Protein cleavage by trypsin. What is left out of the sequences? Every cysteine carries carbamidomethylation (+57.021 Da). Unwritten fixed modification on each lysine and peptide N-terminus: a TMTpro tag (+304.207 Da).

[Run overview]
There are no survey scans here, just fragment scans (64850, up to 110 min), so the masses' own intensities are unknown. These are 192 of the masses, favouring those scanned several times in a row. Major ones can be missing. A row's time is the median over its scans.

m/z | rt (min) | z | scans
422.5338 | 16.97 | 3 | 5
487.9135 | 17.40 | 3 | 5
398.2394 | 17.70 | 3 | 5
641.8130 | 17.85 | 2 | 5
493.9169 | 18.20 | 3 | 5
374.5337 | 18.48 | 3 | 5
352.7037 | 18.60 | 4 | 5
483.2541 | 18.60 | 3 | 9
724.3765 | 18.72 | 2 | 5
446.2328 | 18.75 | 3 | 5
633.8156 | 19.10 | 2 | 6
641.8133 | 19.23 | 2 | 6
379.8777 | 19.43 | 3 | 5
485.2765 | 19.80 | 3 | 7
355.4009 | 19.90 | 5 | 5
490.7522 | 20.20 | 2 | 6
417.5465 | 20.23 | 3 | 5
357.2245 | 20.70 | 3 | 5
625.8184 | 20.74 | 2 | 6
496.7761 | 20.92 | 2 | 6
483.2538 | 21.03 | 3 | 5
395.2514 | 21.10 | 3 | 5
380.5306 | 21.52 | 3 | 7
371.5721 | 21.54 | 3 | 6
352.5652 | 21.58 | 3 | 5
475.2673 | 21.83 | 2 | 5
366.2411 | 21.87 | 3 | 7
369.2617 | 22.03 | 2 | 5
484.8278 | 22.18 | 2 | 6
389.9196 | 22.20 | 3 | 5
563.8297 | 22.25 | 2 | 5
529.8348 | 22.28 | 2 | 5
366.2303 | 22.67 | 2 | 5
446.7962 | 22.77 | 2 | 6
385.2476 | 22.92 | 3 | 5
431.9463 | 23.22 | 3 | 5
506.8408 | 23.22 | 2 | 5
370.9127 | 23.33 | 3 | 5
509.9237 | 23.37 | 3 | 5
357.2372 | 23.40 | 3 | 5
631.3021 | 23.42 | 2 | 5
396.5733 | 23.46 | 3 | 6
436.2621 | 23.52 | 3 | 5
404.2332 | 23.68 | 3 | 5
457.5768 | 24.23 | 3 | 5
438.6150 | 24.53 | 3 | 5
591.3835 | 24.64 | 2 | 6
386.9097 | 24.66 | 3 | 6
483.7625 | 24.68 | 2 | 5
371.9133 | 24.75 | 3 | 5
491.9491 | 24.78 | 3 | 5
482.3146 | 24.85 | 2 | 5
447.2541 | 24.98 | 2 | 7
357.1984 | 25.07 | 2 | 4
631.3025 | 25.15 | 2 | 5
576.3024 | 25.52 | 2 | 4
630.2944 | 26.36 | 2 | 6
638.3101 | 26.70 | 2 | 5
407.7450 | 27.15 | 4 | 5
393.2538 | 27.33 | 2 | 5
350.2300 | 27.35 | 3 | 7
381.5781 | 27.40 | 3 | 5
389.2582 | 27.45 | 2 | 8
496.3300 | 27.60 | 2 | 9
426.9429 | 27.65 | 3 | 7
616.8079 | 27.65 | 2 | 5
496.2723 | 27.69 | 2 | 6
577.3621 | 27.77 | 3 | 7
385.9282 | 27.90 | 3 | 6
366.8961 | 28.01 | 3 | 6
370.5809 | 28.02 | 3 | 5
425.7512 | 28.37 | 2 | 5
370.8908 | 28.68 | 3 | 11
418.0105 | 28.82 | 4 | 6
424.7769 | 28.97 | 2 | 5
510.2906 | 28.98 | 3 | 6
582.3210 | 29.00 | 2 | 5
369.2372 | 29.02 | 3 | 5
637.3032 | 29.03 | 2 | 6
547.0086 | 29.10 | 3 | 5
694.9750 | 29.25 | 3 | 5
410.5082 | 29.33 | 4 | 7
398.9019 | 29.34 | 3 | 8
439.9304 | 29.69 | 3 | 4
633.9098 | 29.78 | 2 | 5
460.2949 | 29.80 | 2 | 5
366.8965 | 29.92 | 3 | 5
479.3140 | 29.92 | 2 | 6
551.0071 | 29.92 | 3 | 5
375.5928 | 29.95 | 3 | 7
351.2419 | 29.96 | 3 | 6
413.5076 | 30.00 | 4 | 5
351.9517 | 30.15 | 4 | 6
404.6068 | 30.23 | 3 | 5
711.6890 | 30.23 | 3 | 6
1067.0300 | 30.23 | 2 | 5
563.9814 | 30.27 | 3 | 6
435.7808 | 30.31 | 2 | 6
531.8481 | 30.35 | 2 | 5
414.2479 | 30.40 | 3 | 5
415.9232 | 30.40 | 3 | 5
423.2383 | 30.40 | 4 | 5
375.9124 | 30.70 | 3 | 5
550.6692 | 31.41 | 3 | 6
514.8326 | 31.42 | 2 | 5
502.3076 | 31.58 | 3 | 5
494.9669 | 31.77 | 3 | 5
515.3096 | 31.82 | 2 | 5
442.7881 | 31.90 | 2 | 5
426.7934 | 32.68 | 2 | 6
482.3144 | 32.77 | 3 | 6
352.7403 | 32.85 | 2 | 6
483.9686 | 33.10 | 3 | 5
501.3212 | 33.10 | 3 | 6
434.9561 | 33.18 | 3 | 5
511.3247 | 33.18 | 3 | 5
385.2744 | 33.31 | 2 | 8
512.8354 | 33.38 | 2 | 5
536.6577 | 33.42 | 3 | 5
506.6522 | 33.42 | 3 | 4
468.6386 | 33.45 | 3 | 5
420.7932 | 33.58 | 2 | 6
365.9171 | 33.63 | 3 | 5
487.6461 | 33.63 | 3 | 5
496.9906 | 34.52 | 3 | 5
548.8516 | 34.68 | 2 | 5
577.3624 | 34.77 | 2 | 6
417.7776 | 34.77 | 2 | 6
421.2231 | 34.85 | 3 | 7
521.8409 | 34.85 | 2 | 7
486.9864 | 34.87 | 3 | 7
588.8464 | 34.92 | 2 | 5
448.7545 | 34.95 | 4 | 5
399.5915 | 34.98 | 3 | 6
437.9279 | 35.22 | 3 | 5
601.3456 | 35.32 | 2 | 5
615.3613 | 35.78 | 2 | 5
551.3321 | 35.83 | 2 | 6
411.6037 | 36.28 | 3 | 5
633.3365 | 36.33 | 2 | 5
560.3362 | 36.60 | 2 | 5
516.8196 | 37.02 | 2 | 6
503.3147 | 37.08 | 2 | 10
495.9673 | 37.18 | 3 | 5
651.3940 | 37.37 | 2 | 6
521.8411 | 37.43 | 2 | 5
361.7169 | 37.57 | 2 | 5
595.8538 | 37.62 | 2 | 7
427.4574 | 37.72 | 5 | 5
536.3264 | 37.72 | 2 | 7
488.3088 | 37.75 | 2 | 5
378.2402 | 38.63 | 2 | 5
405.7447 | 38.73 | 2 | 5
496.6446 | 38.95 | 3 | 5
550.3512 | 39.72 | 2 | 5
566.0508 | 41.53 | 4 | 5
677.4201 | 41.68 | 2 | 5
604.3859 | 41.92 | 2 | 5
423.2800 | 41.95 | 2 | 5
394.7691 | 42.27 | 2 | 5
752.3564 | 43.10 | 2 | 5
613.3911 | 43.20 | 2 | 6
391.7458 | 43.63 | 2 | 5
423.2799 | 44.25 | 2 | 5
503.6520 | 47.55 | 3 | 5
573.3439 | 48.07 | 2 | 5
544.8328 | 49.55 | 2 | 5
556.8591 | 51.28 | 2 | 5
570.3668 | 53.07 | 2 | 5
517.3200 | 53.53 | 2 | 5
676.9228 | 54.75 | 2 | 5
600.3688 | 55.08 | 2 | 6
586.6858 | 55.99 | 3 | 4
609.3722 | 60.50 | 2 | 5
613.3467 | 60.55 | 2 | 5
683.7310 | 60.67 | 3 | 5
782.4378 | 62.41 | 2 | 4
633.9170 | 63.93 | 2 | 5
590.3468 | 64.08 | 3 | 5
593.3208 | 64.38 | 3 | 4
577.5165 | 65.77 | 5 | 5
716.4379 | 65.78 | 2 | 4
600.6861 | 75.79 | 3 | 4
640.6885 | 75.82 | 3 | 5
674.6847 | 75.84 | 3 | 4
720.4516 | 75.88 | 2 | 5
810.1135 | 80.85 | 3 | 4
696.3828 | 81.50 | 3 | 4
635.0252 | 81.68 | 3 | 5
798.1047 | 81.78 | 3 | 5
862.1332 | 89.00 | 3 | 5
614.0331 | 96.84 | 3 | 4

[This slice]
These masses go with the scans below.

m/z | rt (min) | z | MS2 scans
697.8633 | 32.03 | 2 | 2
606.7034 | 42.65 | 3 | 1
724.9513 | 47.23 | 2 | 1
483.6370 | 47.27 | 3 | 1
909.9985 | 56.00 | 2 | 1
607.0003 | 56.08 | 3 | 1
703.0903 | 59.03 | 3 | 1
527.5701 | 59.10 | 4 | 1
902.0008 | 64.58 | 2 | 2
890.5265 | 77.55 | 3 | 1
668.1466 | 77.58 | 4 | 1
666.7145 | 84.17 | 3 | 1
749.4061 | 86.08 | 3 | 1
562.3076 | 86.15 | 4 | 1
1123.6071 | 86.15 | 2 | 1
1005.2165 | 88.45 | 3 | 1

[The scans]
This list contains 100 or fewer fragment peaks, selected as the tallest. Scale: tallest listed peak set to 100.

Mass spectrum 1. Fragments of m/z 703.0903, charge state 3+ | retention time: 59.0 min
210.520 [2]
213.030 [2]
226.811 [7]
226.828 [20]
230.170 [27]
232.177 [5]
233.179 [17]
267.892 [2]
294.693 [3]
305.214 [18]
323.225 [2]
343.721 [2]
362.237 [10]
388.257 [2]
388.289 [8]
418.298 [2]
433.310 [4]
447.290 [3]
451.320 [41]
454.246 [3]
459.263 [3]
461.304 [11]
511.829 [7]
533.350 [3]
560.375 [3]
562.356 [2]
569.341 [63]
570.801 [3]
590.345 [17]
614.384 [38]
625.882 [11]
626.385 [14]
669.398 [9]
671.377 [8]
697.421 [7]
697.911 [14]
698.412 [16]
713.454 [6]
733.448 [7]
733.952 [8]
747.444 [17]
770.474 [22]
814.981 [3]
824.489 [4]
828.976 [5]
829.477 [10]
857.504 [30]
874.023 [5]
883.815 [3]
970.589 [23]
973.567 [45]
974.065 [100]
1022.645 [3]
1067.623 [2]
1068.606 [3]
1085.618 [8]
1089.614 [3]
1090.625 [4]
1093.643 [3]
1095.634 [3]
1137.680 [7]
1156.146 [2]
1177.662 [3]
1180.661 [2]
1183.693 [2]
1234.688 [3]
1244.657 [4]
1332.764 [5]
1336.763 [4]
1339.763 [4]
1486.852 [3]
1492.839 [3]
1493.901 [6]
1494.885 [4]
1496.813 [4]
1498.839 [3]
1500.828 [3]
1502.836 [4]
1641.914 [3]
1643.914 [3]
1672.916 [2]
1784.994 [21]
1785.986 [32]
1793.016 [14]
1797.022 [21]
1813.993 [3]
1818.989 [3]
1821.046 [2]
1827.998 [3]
Top candidate: GVEKDISGVYK
Confidence: high
Peak annotations:
mz,ion
305.214,tag ion
362.237,b1
433.310,a2
451.320,y1
461.304,b2
511.829,b4 2+
562.356,a3
569.341,b5 2+
590.345,b3
614.384,y2
625.882,b6 2+
626.385,b6 2+ M+1
669.398,b7 2+
697.421,prec-NH3 3+
697.911,b8 2+
698.412,b8 2+ M+1
713.454,y3
747.444,b9 2+
770.474,y4
814.981,y9-H2O 2+
828.976,b10 2+
829.477,b10 2+ M+1
857.504,y5
970.589,y6
1022.645,b4
1085.618,y7
1137.680,b5

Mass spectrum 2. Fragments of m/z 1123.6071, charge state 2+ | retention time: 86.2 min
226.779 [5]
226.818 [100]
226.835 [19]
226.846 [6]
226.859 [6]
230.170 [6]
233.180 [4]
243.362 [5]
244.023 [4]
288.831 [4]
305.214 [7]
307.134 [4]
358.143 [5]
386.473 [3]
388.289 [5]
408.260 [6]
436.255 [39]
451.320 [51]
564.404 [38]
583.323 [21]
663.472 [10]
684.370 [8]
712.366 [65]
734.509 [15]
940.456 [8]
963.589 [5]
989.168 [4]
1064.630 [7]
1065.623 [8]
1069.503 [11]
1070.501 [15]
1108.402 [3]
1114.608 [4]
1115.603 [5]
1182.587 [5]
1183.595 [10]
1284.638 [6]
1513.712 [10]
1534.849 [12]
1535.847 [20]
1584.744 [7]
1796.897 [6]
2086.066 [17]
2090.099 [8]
Top candidate: MFEPMELTNDAVIK
Confidence: high
Peak annotations:
mz,ion
305.214,tag ion
358.143,int(EPM)
408.260,a1
436.255,b1
451.320,y1
564.404,y2
583.323,b2
663.472,y3
684.370,a3
712.366,b3
734.509,y4
940.456,b5
1064.630,y7
1069.503,b6
1070.501,b6 M+1
1114.608,prec-H2O 2+
1182.587,b7
1534.849,y11
1535.847,y11 M+1

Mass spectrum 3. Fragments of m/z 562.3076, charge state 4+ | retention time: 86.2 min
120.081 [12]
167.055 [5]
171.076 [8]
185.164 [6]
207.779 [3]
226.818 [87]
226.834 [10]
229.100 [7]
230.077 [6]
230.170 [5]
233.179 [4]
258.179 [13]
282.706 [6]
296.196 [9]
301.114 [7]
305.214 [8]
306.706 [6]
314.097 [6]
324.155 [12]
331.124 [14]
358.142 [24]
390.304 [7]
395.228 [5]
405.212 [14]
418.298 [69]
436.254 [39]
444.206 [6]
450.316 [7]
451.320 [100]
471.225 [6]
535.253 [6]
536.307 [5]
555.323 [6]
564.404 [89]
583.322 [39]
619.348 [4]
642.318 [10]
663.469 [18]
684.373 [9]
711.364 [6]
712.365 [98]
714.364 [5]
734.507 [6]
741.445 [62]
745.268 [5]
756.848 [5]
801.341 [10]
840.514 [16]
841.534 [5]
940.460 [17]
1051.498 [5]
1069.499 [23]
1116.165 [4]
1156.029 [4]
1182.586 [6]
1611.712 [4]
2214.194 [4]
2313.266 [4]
Same neutral mass as scan 2, in a different charge state and at about the same time. The peaks in common include that scan's b3, b5, b6, b7, y1, y2, y3 and y4.
Top candidate: MFEPMELTNDAVIK
Confidence: high
Peak annotations:
mz,ion
120.081,Imm-F
229.100,int(PM)
230.077,int(ND)
282.706,y2 2+
301.114,int(NDA)
305.214,tag ion
331.124,int(TND)
358.142,int(EPM)
436.254,b1
444.206,int(LTND)
451.320,y1
471.225,int(PMEL)
555.323,a2
564.404,y2
583.322,b2
663.469,y3
684.373,a3
712.365,b3
734.507,y4
940.460,b5
1051.498,b6-H2O
1069.499,b6
1182.586,b7

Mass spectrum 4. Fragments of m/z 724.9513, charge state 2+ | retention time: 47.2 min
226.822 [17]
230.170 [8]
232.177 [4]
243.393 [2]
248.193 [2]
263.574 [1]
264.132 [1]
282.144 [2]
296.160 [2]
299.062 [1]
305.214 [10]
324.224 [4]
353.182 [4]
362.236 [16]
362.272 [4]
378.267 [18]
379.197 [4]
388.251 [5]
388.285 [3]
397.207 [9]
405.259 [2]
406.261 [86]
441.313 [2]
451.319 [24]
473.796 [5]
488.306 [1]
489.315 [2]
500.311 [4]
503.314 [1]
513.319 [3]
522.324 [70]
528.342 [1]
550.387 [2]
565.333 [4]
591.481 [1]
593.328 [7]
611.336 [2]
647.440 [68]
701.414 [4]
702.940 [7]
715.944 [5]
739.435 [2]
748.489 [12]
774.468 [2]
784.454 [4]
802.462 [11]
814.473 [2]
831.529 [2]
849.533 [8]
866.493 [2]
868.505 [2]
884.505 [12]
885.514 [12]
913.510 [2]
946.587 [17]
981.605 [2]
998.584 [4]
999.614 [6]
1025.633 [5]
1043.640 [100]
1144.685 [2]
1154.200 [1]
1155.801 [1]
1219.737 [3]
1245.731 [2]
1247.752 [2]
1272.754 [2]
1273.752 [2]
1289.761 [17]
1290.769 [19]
Top candidate: TPPTTPVK
Confidence: high
Peak annotations:
mz,ion
296.160,int(PPT)
305.214,tag ion
378.267,a1
397.207,int(PPTT)
406.261,b1
451.319,y1
473.796,y6 2+
503.314,b2
513.319,y7-H2O 2+
522.324,y7 2+
550.387,y2
593.328,int(PPTTPV)
647.440,y3
701.414,b4
715.944,prec-H2O 2+
748.489,y4
774.468,a5
784.454,b5-H2O
802.462,b5
831.529,y5-H2O
849.533,y5
946.587,y6
998.584,b7
1025.633,y7-H2O
1043.640,y7

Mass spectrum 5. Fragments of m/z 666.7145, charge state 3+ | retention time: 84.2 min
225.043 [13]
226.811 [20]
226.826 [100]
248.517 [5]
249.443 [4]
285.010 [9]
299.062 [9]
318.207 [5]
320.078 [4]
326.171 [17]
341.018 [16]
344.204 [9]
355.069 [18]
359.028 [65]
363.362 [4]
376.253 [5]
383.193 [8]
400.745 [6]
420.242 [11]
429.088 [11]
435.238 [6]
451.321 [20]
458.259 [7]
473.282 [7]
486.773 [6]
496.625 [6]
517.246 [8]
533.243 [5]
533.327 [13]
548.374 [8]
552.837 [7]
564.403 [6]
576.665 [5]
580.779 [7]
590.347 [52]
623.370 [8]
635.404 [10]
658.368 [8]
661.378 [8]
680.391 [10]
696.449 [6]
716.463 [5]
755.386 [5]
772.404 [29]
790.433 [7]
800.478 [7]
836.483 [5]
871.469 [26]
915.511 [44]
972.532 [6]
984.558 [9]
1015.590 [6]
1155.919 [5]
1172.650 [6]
Top candidate: DIGPIDVLVNNAGIQR
Confidence: high
Peak annotations:
mz,ion
326.171,int(PID)
383.193,int(GPID)
420.242,b1
473.282,y4
533.327,b2
590.347,b3
658.368,y6
755.386,y7-NH3
772.404,y7
800.478,b5
871.469,y8
915.511,b6
984.558,y9

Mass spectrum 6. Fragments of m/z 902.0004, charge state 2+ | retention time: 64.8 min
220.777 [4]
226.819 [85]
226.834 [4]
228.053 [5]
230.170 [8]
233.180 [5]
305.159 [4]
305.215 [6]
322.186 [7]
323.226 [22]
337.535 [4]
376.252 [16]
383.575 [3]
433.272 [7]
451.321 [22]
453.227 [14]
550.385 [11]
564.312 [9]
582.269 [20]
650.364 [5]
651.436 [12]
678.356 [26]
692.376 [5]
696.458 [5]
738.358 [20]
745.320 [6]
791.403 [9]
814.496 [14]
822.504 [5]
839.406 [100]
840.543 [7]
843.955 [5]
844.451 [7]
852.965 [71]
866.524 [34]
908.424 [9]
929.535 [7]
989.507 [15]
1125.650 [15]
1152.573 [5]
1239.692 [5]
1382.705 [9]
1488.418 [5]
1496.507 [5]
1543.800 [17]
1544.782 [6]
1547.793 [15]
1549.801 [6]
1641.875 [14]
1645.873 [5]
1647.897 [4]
Top candidate: AGMNPVDYTVK
Confidence: high
Peak annotations:
mz,ion
305.215,tag ion
376.252,b1
433.272,b2
451.321,y1
550.385,y2
564.312,b3
650.364,a4
651.436,y3
678.356,b4
814.496,y4
929.535,y5
989.507,b7
1125.650,y7
1152.573,b8
1239.692,y8

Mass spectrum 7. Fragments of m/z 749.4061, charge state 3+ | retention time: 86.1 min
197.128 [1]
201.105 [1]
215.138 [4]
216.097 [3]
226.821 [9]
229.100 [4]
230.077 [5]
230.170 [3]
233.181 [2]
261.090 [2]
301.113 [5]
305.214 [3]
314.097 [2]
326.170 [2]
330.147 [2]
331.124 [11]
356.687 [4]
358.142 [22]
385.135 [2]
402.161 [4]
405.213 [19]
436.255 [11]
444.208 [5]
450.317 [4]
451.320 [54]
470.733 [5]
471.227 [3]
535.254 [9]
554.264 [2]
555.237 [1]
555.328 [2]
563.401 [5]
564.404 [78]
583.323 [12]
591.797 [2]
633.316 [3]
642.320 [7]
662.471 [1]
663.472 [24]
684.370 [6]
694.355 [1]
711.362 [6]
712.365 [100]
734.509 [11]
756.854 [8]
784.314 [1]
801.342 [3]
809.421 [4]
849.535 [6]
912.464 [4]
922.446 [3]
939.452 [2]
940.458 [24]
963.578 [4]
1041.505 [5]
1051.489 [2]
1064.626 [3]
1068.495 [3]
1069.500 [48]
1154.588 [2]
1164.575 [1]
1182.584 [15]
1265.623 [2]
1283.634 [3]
Same neutral mass as scan 2, at another charge and at about the same time. Shared peaks include scan 2's b5, b6, b7, y1, y2, y3, y4 and y7.
Top candidate: MFEPMELTNDAVIK
Confidence: high
Peak annotations:
mz,ion
197.128,int(LT-H2O)
201.105,int(PM-CO)
215.138,int(LT)
216.097,int(TN)
229.100,int(PM)
230.077,int(ND)
261.090,int(ME)
301.113,int(NDA)
305.214,tag ion
331.124,int(TND)
358.142,int(EPM)
402.161,int(TNDA)
436.255,b1
444.208,int(LTND)
451.320,y1
471.227,int(PMEL)
555.328,a2
564.404,y2
583.323,b2
663.472,y3
684.370,a3
694.355,b3-H2O
712.365,b3
734.509,y4
809.421,b4
849.535,y5
912.464,a5
922.446,b5-H2O
940.458,b5
963.578,y6
1041.505,a6
1051.489,b6-H2O
1064.626,y7
1069.500,b6
1154.588,a7
1164.575,b7-H2O
1182.584,b7
1265.623,b8-H2O
1283.634,b8

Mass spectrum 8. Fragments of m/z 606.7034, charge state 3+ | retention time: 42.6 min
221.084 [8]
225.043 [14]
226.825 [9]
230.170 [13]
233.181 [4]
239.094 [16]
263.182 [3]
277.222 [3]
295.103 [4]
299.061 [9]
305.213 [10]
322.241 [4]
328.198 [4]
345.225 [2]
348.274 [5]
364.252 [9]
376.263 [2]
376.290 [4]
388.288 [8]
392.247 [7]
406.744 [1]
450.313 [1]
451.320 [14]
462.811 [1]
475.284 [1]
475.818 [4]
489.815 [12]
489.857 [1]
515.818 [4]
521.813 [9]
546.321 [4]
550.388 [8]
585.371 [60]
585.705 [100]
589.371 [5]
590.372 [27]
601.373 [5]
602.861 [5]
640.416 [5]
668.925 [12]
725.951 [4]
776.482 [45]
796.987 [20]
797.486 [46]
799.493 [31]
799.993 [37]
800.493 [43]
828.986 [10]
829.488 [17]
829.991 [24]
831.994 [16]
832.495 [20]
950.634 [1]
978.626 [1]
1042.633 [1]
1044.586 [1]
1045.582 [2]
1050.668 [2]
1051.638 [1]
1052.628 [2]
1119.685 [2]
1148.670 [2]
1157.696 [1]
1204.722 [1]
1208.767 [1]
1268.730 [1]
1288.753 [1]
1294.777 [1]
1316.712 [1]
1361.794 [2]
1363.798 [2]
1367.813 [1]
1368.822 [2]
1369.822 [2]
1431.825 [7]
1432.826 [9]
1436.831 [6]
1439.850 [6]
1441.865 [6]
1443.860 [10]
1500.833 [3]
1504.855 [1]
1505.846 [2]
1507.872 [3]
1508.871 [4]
Top candidate: SM[Oxidation]AKPEVK
Confidence: fairly high
Peak annotations:
mz,ion
305.213,tag ion
364.252,a1
392.247,b1
451.320,y1
475.284,b2-CH4SO
521.813,b4 2+
546.321,b3-CH4SO
550.388,y2
585.371,prec-CH4SO 3+
585.705,prec-CH4SO 3+ M+1
640.416,y6 2+
776.482,y4
978.626,b4-CH4SO
1042.633,b4
1204.722,b6-CH4SO
1268.730,b6

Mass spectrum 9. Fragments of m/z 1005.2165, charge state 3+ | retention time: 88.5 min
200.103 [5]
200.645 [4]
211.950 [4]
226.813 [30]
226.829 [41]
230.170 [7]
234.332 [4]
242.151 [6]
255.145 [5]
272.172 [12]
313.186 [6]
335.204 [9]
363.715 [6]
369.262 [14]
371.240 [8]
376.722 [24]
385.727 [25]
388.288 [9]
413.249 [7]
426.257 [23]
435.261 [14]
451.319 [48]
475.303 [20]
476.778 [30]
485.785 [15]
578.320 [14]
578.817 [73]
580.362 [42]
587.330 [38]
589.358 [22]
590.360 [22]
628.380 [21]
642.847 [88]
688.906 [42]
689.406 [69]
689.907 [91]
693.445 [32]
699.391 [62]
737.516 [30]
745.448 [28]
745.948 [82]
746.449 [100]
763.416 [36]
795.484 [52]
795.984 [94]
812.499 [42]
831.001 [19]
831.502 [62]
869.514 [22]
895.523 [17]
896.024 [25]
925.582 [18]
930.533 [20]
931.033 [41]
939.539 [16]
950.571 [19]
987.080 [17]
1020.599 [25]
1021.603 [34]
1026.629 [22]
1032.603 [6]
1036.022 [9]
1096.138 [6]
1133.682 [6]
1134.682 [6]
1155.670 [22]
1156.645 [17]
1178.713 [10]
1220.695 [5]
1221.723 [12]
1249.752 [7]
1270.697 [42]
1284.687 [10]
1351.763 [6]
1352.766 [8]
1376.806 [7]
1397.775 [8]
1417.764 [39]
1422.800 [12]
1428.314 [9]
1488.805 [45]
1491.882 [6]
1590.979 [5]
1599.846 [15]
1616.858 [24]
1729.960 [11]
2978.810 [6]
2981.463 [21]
Top candidate: LNHTVTADQLQAFDETILASGIVPR
Confidence: high
Peak annotations:
mz,ion
255.145,y2-NH3
272.172,y2
313.186,int(LQA)
335.204,b3 2+
371.240,y3
376.722,b4-H2O 2+
385.727,b4 2+
426.257,b5-H2O 2+
435.261,b5 2+
476.778,b6-H2O 2+
485.785,b6 2+
578.817,b8 2+
628.380,y6
642.847,b9 2+
699.391,b10 2+
763.416,b11 2+
812.499,y8
869.514,b5
925.582,y9
1026.629,y10
1036.022,b16-H2O 2+
1155.670,y11
1270.697,y12
1284.687,b9
1397.775,b10
1417.764,y13
1488.805,y14
1599.846,y15-NH3
1616.858,y15
1729.960,y16

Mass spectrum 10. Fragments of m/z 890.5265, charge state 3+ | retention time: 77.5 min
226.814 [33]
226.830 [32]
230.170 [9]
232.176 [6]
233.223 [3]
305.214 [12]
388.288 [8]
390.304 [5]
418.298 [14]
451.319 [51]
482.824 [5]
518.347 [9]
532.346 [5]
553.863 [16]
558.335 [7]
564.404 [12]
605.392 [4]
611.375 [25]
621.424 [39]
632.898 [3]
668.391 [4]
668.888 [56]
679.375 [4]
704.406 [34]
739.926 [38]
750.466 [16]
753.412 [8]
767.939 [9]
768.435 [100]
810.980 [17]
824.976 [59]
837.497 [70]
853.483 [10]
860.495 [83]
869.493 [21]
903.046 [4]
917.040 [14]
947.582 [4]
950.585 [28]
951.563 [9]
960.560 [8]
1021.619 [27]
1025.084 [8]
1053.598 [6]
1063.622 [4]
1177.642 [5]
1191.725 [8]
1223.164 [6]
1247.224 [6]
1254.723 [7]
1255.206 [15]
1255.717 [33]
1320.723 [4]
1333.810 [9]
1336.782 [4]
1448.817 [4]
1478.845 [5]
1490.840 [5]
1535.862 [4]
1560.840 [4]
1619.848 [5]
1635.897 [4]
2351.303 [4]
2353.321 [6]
Top candidate: INKAADDAAGLAISEGLK
Confidence: high
Peak annotations:
mz,ion
305.214,tag ion
390.304,a1
418.298,b1
451.319,y1
482.824,b3 2+
518.347,b4 2+
532.346,b2
553.863,b5 2+
564.404,y2
611.375,b6 2+
621.424,y3
668.888,b7 2+
704.406,b8 2+
739.926,b9 2+
750.466,y4
768.435,b10 2+
824.976,b11 2+
837.497,y5
860.495,b12 2+
917.040,b13 2+
950.585,y6
960.560,b14 2+
1021.619,y7
1025.084,b15 2+
1053.598,b16 2+
1191.725,y9
1333.810,y11
1336.782,b7
1448.817,y12
1478.845,b9
1535.862,b10

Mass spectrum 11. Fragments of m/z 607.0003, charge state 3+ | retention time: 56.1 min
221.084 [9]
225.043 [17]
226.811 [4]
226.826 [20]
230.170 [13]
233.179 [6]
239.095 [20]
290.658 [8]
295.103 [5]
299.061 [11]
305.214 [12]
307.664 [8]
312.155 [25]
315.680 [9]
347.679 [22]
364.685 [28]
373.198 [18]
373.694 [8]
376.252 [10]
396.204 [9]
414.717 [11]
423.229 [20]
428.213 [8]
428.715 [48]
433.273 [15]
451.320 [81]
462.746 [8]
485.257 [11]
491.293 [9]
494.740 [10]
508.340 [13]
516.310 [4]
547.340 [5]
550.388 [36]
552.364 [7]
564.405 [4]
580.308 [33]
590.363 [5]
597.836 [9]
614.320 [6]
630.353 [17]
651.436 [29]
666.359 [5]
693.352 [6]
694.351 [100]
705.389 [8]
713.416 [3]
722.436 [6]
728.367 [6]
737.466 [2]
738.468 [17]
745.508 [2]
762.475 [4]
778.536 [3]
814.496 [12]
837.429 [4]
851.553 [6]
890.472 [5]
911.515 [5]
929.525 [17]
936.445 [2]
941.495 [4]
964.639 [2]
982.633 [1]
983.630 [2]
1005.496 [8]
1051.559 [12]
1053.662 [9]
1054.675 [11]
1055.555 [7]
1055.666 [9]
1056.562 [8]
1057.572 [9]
Compared with scan 6, the neutral mass is about 15.99 Da heavier. Recurring here: that scan's b1, b2, y1, y2, y3, y4 and y5. Moved by the same mass: that scan's b3 to 580.308, b4 to 694.351, b7 to 1005.496.
Top candidate: AGM[Oxidation]NPVDYTVK
Confidence: high
Peak annotations:
mz,ion
305.214,tag ion
312.155,int(PVD)
376.252,b1
433.273,b2
451.320,y1
516.310,b3-CH4SO
550.388,y2
580.308,b3
630.353,b4-CH4SO
651.436,y3
666.359,a4
694.351,b4
814.496,y4
890.472,b6
911.515,y5-H2O
929.525,y5
941.495,b7-CH4SO
1005.496,b7
Another precursor seems to contribute: GDHNQLISSIK/3 at m/z 607.36, with y2 564.405, b3 614.320, b4 728.367, y4 738.468, y5 851.553, y6 964.639

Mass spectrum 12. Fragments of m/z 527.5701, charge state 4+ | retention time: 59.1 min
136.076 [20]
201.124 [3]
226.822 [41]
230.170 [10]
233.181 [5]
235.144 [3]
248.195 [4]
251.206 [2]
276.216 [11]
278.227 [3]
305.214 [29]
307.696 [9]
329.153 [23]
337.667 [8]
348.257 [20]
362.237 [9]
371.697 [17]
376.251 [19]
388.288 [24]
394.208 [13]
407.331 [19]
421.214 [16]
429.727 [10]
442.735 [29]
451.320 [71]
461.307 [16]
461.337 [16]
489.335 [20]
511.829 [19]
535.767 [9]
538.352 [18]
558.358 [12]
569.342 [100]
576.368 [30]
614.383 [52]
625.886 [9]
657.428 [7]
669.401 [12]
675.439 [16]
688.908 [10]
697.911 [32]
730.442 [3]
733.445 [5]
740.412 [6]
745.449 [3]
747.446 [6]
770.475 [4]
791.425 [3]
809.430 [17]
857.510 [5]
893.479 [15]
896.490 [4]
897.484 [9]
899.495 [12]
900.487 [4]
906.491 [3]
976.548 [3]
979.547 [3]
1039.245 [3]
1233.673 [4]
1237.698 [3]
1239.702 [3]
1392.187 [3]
Same neutral mass as scan 1, at another charge and at about the same time. The peaks in common include scan 1's b6 2+, b7 2+, b8 2+, b9 2+, y1, y2, y4 and y5.
Top candidate: GVEKDISGVYK
Confidence: high
Peak annotations:
mz,ion
136.076,Imm-Y
201.124,int(IS)
305.214,tag ion
307.696,y2 2+
362.237,b1
451.320,y1
461.307,b2
511.829,b4 2+
569.342,b5 2+
614.383,y2
625.886,b6 2+
669.401,b7 2+
688.908,b8-H2O 2+
697.911,b8 2+
747.446,b9 2+
770.475,y4
857.510,y5

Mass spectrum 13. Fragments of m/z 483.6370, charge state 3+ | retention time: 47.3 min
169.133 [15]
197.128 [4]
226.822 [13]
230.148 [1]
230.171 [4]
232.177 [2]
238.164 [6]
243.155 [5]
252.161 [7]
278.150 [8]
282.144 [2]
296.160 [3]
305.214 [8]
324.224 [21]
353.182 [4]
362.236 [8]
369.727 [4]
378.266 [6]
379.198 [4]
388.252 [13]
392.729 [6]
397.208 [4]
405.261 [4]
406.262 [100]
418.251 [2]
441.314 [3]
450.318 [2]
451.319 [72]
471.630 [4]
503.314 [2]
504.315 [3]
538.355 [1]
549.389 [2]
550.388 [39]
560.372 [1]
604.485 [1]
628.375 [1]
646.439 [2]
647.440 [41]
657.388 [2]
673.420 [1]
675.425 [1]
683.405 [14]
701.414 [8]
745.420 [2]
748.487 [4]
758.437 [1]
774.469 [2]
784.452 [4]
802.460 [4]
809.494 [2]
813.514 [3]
Same neutral mass as scan 4, in a different charge state and at about the same time. Recurring here: that scan's b1, b2, b4, b5, y1, y2, y3 and y4.
Top candidate: TPPTTPVK
Confidence: high
Peak annotations:
mz,ion
169.133,int(PV-CO)
197.128,int(PV)
278.150,int(PPT-H2O)
296.160,int(PPT)
305.214,tag ion
324.224,y3 2+
378.266,a1
397.208,int(PPTT)
406.262,b1
451.319,y1
503.314,b2
550.388,y2
647.440,y3
673.420,a4
683.405,b4-H2O
701.414,b4
748.487,y4
774.469,a5
784.452,b5-H2O
802.460,b5

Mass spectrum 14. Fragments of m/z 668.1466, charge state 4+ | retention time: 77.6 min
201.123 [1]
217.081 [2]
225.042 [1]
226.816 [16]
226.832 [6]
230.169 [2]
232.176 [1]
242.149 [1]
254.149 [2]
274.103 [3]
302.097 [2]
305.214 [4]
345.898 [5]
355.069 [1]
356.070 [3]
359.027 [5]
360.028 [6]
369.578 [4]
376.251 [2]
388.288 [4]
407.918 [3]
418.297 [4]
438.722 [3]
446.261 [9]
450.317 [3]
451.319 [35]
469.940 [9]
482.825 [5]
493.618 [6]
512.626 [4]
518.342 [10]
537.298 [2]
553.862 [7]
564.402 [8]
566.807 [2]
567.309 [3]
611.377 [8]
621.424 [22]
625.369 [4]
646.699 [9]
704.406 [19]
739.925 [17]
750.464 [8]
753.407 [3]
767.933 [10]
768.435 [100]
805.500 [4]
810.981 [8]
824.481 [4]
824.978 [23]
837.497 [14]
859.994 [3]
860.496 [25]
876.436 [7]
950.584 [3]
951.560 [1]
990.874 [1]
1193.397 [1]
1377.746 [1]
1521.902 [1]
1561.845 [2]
The same neutral mass as scan 10, in a different charge state and at about the same time. Recurring here: scan 10's b11 2+, b12 2+, y1, y2, y3, y4, y5 and y6.
Top candidate: INKAADDAAGLAISEGLK
Confidence: high
Peak annotations:
mz,ion
201.123,int(IS)
217.081,int(SE)
242.149,int(AGL)
274.103,int(SEG)
302.097,int(ADD)
305.214,tag ion
418.297,b1
451.319,y1
482.825,b3 2+
518.342,b4 2+
553.862,b5 2+
564.402,y2
611.377,b6 2+
621.424,y3
704.406,b8 2+
739.925,b9 2+
750.464,y4
768.435,b10 2+
824.978,b11 2+
837.497,y5
860.496,b12 2+
950.584,y6

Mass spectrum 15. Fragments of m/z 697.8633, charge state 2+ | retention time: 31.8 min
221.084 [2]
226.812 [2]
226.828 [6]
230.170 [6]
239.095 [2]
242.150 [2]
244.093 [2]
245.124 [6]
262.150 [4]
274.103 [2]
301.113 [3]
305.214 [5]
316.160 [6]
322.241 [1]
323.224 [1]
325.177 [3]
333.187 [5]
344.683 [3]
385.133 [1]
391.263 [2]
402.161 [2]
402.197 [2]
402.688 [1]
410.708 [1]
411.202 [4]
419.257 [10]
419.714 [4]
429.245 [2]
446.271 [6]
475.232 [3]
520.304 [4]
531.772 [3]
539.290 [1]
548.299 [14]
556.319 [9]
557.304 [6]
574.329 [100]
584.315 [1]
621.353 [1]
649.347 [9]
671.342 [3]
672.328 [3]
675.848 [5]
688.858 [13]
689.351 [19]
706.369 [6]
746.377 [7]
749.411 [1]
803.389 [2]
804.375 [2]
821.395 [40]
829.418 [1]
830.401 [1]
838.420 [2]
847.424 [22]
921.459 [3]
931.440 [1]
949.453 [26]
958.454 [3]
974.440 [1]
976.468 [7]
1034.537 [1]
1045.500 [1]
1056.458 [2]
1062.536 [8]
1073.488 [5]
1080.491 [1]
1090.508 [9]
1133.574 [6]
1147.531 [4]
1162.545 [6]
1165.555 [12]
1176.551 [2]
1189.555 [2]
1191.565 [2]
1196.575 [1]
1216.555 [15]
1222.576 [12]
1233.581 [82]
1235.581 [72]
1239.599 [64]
Top candidate: NETGDQLASR
Confidence: high
Peak annotations:
mz,ion
242.150,int(QL)
244.093,int(DQ)
245.124,y2-NH3
262.150,y2
274.103,int(TGD)
301.113,int(GDQ)
305.214,tag ion
316.160,y3-NH3
333.187,y3
391.263,a1
402.161,int(TGDQ)
419.257,b1
429.245,y4-NH3
446.271,y4
520.304,a2
548.299,b2
556.319,y5-H2O
557.304,y5-NH3
574.329,y5
621.353,a3
649.347,b3
671.342,y6-H2O
672.328,y6-NH3
688.858,prec-H2O 2+
689.351,y6
706.369,b4
746.377,y7
803.389,b5-H2O
804.375,b5-NH3
821.395,b5
829.418,y8-H2O
830.401,y8-NH3
847.424,y8
921.459,a6
931.440,b6-H2O
949.453,b6
958.454,y9-H2O
976.468,y9
1034.537,a7
1045.500,b7-NH3
1062.536,b7
1133.574,b8

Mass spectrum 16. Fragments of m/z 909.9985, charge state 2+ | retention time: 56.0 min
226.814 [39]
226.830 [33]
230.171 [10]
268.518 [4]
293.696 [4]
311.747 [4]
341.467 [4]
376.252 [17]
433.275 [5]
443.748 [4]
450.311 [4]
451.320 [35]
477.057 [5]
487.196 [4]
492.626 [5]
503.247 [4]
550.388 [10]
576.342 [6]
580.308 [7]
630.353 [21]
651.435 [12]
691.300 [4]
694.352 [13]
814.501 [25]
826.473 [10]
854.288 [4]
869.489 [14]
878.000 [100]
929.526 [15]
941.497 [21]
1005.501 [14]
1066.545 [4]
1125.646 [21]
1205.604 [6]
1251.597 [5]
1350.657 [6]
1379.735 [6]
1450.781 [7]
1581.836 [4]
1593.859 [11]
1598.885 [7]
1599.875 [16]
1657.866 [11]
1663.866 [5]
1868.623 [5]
Same neutral mass as scan 11, at another charge and at about the same time. Shared peaks include that scan's b3, b4, b7, y1, y2, y3, y4 and y5.
Top candidate: AGM[Oxidation]NPVDYTVK
Confidence: high
Peak annotations:
mz,ion
376.252,b1
433.275,b2
451.320,y1
550.388,y2
580.308,b3
630.353,b4-CH4SO
651.435,y3
694.352,b4
814.501,y4
826.473,b6-CH4SO
878.000,prec-CH4SO 2+
929.526,y5
941.497,b7-CH4SO
1005.501,b7
1125.646,y7
1205.604,b9-CH4SO
1251.597,b9-H2O
1350.657,b10-H2O

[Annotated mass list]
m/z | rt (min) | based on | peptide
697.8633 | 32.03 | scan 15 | NETGDQLASR
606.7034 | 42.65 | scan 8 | SM[Oxidation]AKPEVK
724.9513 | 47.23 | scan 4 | TPPTTPVK
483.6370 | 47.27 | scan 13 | TPPTTPVK
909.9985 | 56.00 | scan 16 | AGM[Oxidation]NPVDYTVK
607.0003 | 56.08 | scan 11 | AGM[Oxidation]NPVDYTVK
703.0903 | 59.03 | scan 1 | GVEKDISGVYK
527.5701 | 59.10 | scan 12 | GVEKDISGVYK
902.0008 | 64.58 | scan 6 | AGMNPVDYTVK
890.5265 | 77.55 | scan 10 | INKAADDAAGLAISEGLK
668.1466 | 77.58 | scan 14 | INKAADDAAGLAISEGLK
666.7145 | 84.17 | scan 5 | DIGPIDVLVNNAGIQR
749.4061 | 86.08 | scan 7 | MFEPMELTNDAVIK
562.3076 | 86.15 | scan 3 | MFEPMELTNDAVIK
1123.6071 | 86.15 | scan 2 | MFEPMELTNDAVIK
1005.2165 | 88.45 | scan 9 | LNHTVTADQLQAFDETILASGIVPR